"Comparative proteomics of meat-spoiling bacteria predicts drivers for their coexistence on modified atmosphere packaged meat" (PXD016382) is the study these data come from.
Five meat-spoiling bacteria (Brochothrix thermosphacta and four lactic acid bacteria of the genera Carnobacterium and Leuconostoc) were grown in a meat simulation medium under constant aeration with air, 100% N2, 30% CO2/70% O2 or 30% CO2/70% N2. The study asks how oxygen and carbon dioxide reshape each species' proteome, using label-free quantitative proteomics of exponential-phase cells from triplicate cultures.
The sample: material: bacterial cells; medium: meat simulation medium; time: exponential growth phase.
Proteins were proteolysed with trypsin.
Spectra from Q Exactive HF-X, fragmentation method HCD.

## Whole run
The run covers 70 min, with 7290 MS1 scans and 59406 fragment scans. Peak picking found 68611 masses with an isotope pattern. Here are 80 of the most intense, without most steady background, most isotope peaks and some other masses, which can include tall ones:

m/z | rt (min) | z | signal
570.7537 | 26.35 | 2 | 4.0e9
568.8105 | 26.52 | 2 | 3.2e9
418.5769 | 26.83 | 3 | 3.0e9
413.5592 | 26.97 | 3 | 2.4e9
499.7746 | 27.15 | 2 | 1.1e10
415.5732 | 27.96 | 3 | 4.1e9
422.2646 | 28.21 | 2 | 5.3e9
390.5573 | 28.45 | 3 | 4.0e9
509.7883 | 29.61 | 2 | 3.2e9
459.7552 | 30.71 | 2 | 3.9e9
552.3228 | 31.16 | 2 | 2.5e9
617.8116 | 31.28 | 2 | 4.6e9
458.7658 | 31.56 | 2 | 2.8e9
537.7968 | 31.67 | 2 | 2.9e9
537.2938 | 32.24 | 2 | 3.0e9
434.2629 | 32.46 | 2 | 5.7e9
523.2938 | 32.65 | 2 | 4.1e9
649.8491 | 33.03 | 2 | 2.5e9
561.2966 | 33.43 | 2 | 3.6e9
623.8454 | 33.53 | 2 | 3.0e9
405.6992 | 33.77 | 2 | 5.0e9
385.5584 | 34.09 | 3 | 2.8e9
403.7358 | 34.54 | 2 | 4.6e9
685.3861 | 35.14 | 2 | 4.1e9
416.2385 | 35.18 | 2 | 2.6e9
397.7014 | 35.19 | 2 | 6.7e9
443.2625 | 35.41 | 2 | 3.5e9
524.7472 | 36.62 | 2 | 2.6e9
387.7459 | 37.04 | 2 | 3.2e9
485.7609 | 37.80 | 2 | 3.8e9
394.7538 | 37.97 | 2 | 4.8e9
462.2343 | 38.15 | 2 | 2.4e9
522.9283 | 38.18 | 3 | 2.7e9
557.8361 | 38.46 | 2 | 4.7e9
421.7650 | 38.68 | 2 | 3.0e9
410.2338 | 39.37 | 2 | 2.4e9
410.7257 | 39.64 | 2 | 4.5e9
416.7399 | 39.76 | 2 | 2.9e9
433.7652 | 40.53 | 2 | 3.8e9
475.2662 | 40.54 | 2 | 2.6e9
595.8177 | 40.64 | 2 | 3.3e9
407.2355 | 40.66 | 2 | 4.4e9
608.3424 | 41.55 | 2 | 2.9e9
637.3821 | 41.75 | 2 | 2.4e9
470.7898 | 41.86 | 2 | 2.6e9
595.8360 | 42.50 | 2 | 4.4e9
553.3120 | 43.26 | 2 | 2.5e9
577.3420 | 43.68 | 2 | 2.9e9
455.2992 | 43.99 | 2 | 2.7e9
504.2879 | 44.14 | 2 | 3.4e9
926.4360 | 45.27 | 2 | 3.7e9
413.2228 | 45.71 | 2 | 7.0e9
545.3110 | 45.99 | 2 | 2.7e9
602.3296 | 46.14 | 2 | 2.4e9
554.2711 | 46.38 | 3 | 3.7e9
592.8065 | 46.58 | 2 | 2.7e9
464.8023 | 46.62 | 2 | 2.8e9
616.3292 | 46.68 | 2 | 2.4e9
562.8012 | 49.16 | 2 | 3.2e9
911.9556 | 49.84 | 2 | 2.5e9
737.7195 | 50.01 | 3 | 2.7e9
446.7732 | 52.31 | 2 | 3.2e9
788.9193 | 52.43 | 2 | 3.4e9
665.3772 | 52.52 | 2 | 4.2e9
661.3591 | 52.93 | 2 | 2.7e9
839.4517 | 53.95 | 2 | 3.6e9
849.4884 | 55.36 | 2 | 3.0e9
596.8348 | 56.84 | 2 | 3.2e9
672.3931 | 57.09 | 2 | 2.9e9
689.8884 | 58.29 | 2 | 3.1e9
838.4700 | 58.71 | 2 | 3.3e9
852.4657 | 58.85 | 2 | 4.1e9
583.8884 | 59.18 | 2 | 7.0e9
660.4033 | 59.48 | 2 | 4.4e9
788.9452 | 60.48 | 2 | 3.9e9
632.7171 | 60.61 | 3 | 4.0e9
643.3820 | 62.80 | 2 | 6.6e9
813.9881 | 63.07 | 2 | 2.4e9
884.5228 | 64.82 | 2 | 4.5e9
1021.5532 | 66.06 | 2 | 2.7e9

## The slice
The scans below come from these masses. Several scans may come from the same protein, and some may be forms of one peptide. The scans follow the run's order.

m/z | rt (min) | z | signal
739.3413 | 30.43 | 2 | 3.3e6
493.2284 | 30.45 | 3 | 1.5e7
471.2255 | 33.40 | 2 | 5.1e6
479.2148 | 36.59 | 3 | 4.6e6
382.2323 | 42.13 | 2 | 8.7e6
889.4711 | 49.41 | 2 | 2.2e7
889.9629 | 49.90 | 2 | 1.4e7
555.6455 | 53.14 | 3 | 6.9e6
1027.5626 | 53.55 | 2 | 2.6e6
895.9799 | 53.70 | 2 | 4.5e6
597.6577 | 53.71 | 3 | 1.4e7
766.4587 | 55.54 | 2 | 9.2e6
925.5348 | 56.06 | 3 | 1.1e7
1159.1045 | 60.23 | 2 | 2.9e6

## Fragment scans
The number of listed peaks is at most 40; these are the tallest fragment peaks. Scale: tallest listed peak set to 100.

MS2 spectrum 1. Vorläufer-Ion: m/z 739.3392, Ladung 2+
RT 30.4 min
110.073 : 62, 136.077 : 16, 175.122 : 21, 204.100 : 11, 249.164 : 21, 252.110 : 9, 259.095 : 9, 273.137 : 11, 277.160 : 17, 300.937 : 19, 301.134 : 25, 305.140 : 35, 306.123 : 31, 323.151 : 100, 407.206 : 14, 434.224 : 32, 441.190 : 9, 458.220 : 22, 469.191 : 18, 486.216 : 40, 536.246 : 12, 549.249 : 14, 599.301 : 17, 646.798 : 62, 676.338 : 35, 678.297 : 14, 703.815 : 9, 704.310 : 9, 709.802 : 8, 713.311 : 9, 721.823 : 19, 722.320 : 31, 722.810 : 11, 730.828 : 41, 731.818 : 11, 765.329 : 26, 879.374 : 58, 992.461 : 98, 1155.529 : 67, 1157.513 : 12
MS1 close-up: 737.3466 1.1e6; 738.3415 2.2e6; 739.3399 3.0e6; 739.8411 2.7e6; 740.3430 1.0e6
Putative IDs:
#1 ANHYLNSEDMQR, 0.99
What each peak is: immonium H 110.073, immonium Y 136.077, y1 175.122, internal YL-CO 249.164, internal NH 252.110, internal HY-CO 273.137, internal YL 277.160, internal HY 301.134, b3-H2O 305.140, b3-NH3 306.123, b3 323.151, y3 434.224, a4 458.220, b4-NH3 469.191, b4 486.216, y4 549.249, b5 599.301, y10++ 646.798, y5 678.297, y11++ 703.815, y11++ isotope 704.310, parent-NH3++ 730.828, y6 765.329, y7 879.374, y8 992.461, y9 1155.529

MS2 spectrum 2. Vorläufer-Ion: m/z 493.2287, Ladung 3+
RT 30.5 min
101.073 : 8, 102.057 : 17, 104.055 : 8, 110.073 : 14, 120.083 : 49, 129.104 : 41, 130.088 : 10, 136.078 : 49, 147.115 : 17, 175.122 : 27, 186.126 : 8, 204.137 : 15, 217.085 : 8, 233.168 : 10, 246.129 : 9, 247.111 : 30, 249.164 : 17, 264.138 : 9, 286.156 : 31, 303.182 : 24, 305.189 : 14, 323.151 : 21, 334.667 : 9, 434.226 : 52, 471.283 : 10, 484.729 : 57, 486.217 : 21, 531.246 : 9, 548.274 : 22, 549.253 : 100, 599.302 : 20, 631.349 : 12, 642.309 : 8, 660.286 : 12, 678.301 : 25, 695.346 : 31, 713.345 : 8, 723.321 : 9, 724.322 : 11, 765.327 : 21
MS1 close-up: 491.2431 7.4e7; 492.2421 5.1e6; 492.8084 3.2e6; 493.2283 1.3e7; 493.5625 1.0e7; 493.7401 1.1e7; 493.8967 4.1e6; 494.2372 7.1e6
Same neutral mass as scan 1, in a different charge state and at about the same time. Recurring here: scan 1's b3, b4, b5, y1, y3, y4, y5 and y6.
Putative IDs:
#1 ANHYLNSEDMQR, 0.99
What each peak is: immonium Q 101.073, immonium E 102.057, immonium M 104.055, immonium H 110.073, immonium Y 136.078, y1 175.122, internal SE 217.085, y2-NH3 286.156, y2 303.182, b3 323.151, y3 434.226, b4 486.217, y4-H2O 531.246, y4 549.253, b5 599.302, y5-H2O 660.286, y5 678.301, b6 713.345, y6 765.327

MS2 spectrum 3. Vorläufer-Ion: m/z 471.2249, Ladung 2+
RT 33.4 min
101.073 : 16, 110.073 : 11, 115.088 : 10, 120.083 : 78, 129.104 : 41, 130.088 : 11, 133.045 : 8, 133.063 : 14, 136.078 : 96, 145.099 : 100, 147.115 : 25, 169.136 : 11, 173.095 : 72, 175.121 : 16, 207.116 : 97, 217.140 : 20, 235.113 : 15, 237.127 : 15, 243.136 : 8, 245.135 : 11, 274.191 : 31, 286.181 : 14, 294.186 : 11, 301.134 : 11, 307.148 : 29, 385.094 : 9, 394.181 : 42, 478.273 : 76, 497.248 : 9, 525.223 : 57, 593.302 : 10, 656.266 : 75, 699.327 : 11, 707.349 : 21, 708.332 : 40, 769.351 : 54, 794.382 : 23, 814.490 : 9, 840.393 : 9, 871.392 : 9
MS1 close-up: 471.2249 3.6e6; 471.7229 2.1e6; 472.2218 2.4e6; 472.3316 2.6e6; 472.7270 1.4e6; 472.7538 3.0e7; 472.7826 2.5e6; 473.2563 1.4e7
Putative IDs:
#1 TAIMMSC(cam)K, 0.99
What each peak is: y1-H2O 129.104, y1-NH3 130.088, immonium C(cam) 133.045, a2 145.099, y1 147.115, b2 173.095, b3 286.181, y2 307.148, y3 394.181, y4 525.223, y5 656.266, y6 769.351, y7 840.393

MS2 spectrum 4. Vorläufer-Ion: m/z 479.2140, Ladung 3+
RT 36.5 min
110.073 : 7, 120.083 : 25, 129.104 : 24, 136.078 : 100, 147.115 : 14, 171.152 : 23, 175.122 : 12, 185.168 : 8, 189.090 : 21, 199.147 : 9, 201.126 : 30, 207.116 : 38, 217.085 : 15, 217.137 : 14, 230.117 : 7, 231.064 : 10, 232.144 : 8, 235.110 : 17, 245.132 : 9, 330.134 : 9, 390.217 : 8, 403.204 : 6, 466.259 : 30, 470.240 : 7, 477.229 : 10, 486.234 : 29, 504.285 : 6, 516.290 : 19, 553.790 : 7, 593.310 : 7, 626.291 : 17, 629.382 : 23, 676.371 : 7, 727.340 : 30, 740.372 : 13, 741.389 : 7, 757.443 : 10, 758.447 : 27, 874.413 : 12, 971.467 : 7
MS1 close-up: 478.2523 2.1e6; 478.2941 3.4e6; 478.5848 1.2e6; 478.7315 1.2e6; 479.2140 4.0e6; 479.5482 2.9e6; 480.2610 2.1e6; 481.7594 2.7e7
Putative IDs:
#1 YADDPFTC(cam)PHGR, 0.99
What each peak is: immonium H 110.073, immonium F 120.083, immonium Y 136.078, y1 175.122, a2 207.116, internal PF-CO 217.137, internal DD 231.064, y2 232.144, b2 235.110, internal PF 245.132, y4 466.259, y8-H2O++ 477.229, y8++ 486.234, y5 626.291, y6 727.340, y7 874.413, y8 971.467

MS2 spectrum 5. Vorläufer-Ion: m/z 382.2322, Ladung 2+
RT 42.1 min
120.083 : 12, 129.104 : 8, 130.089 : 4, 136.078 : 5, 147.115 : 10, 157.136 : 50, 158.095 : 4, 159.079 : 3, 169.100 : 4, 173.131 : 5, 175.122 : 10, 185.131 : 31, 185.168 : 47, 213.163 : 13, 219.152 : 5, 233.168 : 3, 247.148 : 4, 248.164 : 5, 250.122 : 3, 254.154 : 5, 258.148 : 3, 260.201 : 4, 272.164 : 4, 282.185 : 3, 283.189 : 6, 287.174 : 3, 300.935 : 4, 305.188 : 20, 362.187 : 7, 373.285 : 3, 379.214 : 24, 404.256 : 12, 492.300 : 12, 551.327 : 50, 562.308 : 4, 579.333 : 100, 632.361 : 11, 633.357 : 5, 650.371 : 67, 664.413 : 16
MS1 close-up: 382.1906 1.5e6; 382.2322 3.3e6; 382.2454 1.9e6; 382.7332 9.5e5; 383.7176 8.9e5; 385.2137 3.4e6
Putative IDs:
#1 IASLGFR, 0.99
What each peak is: immonium F 120.083, a2 157.136, y1-NH3 158.095, internal AS 159.079, y1 175.122, b2 185.131, b3-H2O 254.154, internal SLG 258.148, b3 272.164, y3-NH3 362.187, y3 379.214, y4 492.300, y5-NH3 562.308, y5 579.333, y6-H2O 632.361, y6 650.371

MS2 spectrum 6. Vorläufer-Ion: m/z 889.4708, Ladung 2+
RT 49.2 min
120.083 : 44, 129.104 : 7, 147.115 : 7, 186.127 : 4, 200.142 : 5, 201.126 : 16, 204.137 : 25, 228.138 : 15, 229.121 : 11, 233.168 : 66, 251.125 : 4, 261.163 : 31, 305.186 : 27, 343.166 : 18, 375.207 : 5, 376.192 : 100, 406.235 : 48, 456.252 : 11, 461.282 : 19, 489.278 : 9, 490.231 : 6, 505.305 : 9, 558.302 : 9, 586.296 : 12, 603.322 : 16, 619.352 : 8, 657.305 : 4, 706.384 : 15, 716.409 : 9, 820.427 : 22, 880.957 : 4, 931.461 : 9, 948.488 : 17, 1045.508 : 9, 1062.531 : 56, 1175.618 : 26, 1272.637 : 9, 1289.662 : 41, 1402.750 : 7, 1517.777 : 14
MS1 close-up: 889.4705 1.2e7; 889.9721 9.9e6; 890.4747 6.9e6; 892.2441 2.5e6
Putative IDs:
#1 FIDINLNQNSNVTTGK, 0.99
What each peak is: immonium F 120.083, y1-H2O 129.104, y1 147.115, y2-H2O 186.127, internal IN-CO 200.142, internal VT 201.126, y2 204.137, internal IN 228.138, internal ID 229.121, a2 233.168, b2 261.163, y3 305.186, internal DIN 343.166, b3 376.192, y4 406.235, internal IDIN 456.252, a4 461.282, b4 489.278, y5 505.305, b5-NH3 586.296, b5 603.322, y6 619.352, y7 706.384, b6 716.409, y8 820.427, parent-NH3++ 880.957, y9-NH3 931.461, y9 948.488, y10-NH3 1045.508, y10 1062.531, y11 1175.618, y12-NH3 1272.637, y12 1289.662, y13 1402.750, y14 1517.777

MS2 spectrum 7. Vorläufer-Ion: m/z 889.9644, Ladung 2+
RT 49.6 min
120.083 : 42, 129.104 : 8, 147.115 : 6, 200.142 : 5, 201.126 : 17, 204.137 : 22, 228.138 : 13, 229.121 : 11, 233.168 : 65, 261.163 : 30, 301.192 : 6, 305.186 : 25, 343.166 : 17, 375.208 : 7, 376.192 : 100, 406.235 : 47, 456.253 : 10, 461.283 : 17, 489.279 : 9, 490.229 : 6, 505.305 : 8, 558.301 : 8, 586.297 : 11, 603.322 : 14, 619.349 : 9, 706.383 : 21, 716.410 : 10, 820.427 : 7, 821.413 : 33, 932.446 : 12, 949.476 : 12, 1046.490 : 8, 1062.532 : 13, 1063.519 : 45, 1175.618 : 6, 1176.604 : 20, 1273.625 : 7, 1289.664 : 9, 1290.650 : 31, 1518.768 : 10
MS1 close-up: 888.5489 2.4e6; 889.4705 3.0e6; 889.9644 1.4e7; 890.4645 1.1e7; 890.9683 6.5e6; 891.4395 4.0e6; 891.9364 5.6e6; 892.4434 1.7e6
Compared with scan 6, the neutral mass is about 0.99 Da heavier. Recurring here: scan 6's b6, y1, y2, y3, y4, y5, y6 and y7. Moved by the same mass: scan 6's y8 to 821.413, y9 to 949.476, y10 to 1063.519, y11 to 1176.604, y12 to 1290.650.
Putative IDs:
#1 FIDINLNQN(deam)SNVTTGK, 0.98
What each peak is: immonium F 120.083, y1-H2O 129.104, y1 147.115, internal IN-CO 200.142, internal VT 201.126, y2 204.137, internal IN 228.138, internal ID 229.121, a2 233.168, b2 261.163, y3 305.186, internal DIN 343.166, b3 376.192, y4 406.235, internal IDIN 456.253, a4 461.283, b4 489.279, y5 505.305, b5-NH3 586.297, b5 603.322, y6 619.349, y7 706.383, b6 716.410, y8 821.413, y9-NH3 932.446, y9 949.476, y10-NH3 1046.490, y10 1063.519, y11 1176.604, y12-NH3 1273.625, y12 1290.650, y14 1518.768

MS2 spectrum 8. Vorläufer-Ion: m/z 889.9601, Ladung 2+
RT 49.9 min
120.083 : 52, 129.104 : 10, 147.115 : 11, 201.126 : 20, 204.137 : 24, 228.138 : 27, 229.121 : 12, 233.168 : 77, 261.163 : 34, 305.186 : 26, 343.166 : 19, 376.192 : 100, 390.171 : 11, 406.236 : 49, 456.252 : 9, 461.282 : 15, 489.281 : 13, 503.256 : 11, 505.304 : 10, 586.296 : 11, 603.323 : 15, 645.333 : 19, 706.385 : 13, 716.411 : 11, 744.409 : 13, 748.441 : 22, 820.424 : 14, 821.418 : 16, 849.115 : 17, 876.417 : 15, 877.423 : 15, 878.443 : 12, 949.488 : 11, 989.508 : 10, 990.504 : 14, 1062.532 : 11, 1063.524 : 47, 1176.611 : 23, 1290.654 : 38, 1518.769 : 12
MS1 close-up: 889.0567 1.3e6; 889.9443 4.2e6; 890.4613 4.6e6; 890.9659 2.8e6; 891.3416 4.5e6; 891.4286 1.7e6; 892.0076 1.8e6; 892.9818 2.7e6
The same precursor as scan 7 and at about the same time. The peaks in common include scan 7's y4, y5, y7, y8, y10, y11, y12 and y14.
Putative IDs:
#1 FIDINLNQN(deam)SNVTTGK, 0.70
#2 FIDINLNQ(deam)NSNVTTGK, 0.10
#3 FIDINLN(deam)QNSNVTTGK, 0.10
Localization is not certain.
What each peak is under the best match: immonium F 120.083, y1-H2O 129.104, y1 147.115, internal VT 201.126, y2 204.137, internal IN 228.138, internal ID 229.121, a2 233.168, b2 261.163, y3 305.186, internal DIN 343.166, b3 376.192, y4 406.236, internal IDIN 456.252, a4 461.282, b4 489.281, y5 505.304, b5-NH3 586.296, b5 603.323, y7 706.385, b6 716.411, y8 821.418, y10 1063.524, y11 1176.611, y12 1290.654, y14 1518.769

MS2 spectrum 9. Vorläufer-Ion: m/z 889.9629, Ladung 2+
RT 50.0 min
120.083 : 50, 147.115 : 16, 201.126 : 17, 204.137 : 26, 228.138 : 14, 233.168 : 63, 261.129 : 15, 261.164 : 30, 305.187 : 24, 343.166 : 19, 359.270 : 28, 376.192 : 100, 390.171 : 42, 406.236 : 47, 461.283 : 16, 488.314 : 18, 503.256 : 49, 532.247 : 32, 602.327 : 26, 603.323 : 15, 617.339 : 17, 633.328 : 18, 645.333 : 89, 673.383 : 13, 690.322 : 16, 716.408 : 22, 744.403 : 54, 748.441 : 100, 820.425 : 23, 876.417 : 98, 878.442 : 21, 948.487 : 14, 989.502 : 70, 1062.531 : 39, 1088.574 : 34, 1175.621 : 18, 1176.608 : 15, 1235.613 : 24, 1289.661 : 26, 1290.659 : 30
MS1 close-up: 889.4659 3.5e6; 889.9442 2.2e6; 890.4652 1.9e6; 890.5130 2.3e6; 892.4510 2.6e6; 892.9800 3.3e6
Putative IDs:
#1 FIDINLNQNSNVTTGK as its M+1 isotope, 0.80
What each peak is: immonium F 120.083, y1 147.115, internal VT 201.126, y2 204.137, internal IN 228.138, a2 233.168, b2 261.164, y3 305.187, internal DIN 343.166, b3 376.192, y4 406.236, y6-NH3 602.327, b5 603.323, y12++ 645.333, b6 716.408, y8 820.425, y9 948.487, y10 1062.531, y11 1175.621, y12 1289.661, y12 isotope 1290.659

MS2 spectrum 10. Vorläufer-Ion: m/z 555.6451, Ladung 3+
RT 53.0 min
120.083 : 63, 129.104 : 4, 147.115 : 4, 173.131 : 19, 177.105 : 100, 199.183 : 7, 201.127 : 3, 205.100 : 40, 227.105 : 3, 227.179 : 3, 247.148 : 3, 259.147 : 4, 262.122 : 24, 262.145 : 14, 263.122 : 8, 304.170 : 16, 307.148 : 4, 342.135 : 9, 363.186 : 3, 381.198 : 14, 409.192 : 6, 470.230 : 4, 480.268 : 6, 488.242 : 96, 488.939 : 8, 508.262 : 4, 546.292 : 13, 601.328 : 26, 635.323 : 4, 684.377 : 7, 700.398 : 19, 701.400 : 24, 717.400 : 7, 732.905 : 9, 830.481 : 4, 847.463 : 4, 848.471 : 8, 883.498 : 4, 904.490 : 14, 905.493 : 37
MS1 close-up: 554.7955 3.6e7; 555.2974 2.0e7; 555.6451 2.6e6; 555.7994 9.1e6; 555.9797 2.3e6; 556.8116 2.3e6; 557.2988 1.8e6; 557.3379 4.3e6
Putative IDs:
#1 SLPTELGHITDVINR, 0.90
What each peak is: a2 173.131, b2 201.127, y13+++ 488.939, y12++ 684.377, y6 717.400, y13++ 732.905, y7 830.481
Likely interfering peptide: GFGFVIPEDK (2+), giving y1 147.115, b2 205.100, b3 262.122, y2 262.145, b4 409.192, y4 488.242, b5 508.262, y5 601.328, y6 700.398, y7 847.463, y8 904.490

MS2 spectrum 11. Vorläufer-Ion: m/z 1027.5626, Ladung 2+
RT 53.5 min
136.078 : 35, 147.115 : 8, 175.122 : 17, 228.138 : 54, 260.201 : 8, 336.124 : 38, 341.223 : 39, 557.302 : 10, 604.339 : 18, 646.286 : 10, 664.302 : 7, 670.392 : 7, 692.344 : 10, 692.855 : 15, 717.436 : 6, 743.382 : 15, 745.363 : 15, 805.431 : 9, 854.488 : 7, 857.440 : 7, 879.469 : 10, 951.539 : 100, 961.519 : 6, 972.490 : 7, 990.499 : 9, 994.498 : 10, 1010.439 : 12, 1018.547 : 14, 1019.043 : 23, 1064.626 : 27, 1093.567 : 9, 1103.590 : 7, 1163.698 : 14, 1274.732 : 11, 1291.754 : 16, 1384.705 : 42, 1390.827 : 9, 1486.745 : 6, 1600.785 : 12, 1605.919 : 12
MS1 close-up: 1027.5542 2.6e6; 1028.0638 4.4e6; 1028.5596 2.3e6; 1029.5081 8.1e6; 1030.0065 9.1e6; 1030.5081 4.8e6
Putative IDs:
#1 GDYLGGTVQVIPHITNEIK, 0.99
What each peak is: immonium Y 136.078, y1 147.115, y2 260.201, b3 336.124, y5 604.339, b7-H2O 646.286, b7 664.302, internal PHITNE 692.344, b8-H2O 745.363, y7 854.488, y8 951.539, b10-H2O 972.490, b10 990.499, parent-NH3++ 1019.043, y9 1064.626, b11 1103.590, y10 1163.698, y11-NH3 1274.732, y11 1291.754, y12 1390.827, y15 1605.919
Likely interfering peptide: INIIDTPGHVDFTVEVER (2+), giving y1 175.122, b2 228.138, b3 341.223, b6 670.392, y7 879.469, b9 961.519, y8 994.498, y9 1093.567, y12 1384.705, y14 1600.785

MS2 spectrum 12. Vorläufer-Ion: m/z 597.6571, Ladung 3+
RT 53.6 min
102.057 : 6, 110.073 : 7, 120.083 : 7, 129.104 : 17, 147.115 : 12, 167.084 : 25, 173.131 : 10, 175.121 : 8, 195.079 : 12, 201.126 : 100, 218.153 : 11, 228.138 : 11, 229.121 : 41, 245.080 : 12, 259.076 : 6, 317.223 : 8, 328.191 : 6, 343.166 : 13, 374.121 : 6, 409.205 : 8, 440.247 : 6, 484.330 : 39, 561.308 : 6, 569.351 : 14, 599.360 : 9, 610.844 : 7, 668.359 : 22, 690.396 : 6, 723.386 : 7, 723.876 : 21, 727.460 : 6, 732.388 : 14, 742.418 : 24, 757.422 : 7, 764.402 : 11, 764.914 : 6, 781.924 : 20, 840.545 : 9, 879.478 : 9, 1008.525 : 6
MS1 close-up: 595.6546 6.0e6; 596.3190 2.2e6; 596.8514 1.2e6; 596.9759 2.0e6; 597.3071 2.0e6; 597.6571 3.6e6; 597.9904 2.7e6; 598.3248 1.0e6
Putative IDs:
#1 DIVQDVLEHPNVDVAK, 0.99
What each peak is: immonium E 102.057, immonium H 110.073, y1-H2O 129.104, y1 147.115, a2 201.126, y2 218.153, internal VQ 228.138, b2 229.121, y3 317.223, b3 328.191, internal VQD 343.166, y8++ 440.247, y10++ 561.308, y11++ 610.844, y12++ 668.359, y13-H2O++ 723.386, y13-NH3++ 723.876, y13++ 732.388, y7 742.418, y14++ 781.924, y8 879.478, y9 1008.525

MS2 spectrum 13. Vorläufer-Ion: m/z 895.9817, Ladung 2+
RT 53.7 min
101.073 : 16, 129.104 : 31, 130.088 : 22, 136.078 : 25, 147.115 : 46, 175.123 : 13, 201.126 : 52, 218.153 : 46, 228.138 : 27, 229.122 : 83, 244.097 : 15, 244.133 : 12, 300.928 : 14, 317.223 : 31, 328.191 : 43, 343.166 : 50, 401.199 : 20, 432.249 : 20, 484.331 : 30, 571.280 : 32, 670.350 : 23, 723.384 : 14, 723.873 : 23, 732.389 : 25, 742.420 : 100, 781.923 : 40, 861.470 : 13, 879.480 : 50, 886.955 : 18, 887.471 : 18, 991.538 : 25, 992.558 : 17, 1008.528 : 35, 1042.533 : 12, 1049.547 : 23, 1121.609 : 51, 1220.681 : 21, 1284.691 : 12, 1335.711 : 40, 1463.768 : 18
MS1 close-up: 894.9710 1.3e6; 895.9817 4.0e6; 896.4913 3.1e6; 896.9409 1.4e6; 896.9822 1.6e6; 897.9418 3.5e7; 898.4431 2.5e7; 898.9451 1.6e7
The same neutral mass as scan 12, at another charge and at about the same time. The peaks in common include that scan's y1, y2, y3, y7, y8, y9, y13++ and y14++.
Putative IDs:
#1 DIVQDVLEHPNVDVAK, 0.99
What each peak is: immonium Q 101.073, y1-H2O 129.104, y1-NH3 130.088, y1 147.115, a2 201.126, y2 218.153, internal VQ 228.138, b2 229.122, internal QD 244.097, y3 317.223, b3 328.191, internal VQD 343.166, y4 432.249, b5 571.280, b6 670.350, y13-H2O++ 723.384, y13-NH3++ 723.873, y13++ 732.389, y7 742.420, y14++ 781.923, y8-H2O 861.470, y8 879.480, parent-NH3++ 887.471, y9 1008.528, b9 1049.547, y10 1121.609, y11 1220.681, y12 1335.711, y13 1463.768

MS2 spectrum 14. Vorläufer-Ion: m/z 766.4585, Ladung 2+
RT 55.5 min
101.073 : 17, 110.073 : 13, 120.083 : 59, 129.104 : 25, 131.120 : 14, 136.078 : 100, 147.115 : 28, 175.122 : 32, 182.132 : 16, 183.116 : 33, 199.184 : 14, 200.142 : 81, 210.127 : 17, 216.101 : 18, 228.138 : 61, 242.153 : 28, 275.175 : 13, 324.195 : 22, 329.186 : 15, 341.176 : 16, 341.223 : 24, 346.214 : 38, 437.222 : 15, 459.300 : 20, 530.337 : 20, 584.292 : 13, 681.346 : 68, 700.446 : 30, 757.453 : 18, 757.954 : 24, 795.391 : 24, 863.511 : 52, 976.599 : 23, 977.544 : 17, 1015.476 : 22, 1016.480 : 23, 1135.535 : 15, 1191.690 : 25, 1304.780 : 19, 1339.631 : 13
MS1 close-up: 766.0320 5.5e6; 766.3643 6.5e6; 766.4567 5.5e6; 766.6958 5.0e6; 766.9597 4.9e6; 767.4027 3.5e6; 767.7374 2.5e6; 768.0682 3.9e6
Putative IDs:
#1 QVLSQIYGLAIAQK, 0.99
What each peak is: a1 101.073, y1-H2O 129.104, immonium Y 136.078, y1 147.115, a2 200.142, b2-H2O 210.127, internal SQ 216.101, b2 228.138, internal QI 242.153, y2 275.175, b3-NH3 324.195, y3-NH3 329.186, b3 341.223, y3 346.214, y4 459.300, y5 530.337, y7 700.446, parent-H2O++ 757.453, parent-H2O++ isotope 757.954, y8 863.511, y9 976.599, y11 1191.690, y12 1304.780

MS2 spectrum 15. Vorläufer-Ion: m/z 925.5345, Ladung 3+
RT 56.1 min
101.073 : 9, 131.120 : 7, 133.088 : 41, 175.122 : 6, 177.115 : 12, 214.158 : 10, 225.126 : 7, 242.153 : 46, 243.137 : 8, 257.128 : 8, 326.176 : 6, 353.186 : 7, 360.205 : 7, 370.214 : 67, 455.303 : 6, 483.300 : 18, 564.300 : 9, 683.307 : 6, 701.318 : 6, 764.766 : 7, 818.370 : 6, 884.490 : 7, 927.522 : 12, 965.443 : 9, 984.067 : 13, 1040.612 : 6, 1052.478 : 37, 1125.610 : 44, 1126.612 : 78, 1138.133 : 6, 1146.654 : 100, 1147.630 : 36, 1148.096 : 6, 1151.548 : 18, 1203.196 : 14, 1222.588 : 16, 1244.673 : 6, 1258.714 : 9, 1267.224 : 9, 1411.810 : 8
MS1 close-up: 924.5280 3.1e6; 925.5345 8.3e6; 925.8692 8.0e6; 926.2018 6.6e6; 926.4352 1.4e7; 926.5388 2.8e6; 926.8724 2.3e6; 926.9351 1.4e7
Putative IDs:
#1 IQQLPDILSNQIAAGEVVERPASVVK, 0.90
What each peak is: immonium Q 101.073, a2 214.158, b2-NH3 225.126, b2 242.153, internal QQ 257.128, internal LPD 326.176, b3-NH3 353.186, b3 370.214, a4 455.303, b4 483.300, y18++ 927.522, y19++ 984.067, y20++ 1040.612, y22-NH3++ 1138.133, y22++ 1146.654, y23++ 1203.196, y24-NH3++ 1258.714, y24++ 1267.224, y14 1411.810
Likely interfering peptide: SLDEGQAVSFDVEDGQR (2+), giving y1 175.122, y3 360.205, b7 701.318, y8 965.443, y9 1052.478, y10 1151.548, y11 1222.588

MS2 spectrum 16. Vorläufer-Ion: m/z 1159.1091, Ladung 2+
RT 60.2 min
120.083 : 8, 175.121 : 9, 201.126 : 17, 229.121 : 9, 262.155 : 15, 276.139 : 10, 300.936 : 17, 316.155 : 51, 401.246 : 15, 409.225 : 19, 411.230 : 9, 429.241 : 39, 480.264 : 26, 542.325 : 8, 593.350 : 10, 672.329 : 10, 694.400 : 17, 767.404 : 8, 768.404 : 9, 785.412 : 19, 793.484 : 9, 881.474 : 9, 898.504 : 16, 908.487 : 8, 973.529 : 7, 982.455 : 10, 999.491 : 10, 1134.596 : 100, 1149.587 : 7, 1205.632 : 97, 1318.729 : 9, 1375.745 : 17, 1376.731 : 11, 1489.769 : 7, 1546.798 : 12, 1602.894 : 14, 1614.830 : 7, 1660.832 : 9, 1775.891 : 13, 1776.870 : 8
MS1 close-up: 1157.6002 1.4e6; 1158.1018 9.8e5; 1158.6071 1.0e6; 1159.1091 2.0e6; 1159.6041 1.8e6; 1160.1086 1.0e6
Putative IDs:
#1 SIDIIDNGNGIAPEDVTLAFSR, 0.99
What each peak is: immonium F 120.083, y1 175.121, b2 201.126, internal ID 229.121, y2 262.155, b3 316.155, a4 401.246, y3 409.225, b4-H2O 411.230, b4 429.241, y4 480.264, b5 542.325, y5 593.350, y6 694.400, y8 908.487, b10-NH3 982.455, b10 999.491, y10 1134.596, y11 1205.632, y12 1318.729, y13 1375.745, y14 1489.769, y15 1546.798, y16 1660.832, y17 1775.891

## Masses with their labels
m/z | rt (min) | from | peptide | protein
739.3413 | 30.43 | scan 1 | ANHYLNSEDMQR | mutL
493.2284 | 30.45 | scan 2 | ANHYLNSEDMQR | mutL
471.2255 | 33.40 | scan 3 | TAIMMSC(cam)K | mutL
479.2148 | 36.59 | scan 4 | YADDPFTC(cam)PHGR | mutL
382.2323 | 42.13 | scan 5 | IASLGFR | mutL
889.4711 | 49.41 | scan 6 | FIDINLNQNSNVTTGK | pyrG
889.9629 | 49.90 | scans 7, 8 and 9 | FIDINLNQN(deam)SNVTTGK | pyrG
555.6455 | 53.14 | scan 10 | SLPTELGHITDVINR | mutL
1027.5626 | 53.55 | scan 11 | GDYLGGTVQVIPHITNEIK | pyrG
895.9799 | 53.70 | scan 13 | DIVQDVLEHPNVDVAK | mutL
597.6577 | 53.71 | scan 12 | DIVQDVLEHPNVDVAK | mutL
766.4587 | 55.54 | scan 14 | QVLSQIYGLAIAQK | mutL
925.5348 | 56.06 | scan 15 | IQQLPDILSNQIAAGEVVERPASVVK | mutL
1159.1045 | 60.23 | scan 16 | SIDIIDNGNGIAPEDVTLAFSR | mutL

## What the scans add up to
- Scans 1, 2, 3, 4, 5, 10, 12, 13, 14, 15 and 16: 9 peptides of DNA mismatch repair protein MutL (mutL, A0A2X0S420). These scans cover residues 5-30, 55-76, 91-97, 162-176, 206-219, 539-554, 559-566, 571-582 and 589-600 of its 619 residues.
- Scans 6, 7, 8 and 11: 2 peptides of CTP synthase (pyrG, A0A1D2JY35). These scans cover residues 78-93 and 105-123 of its 533 residues. Scan 9 may belong here too.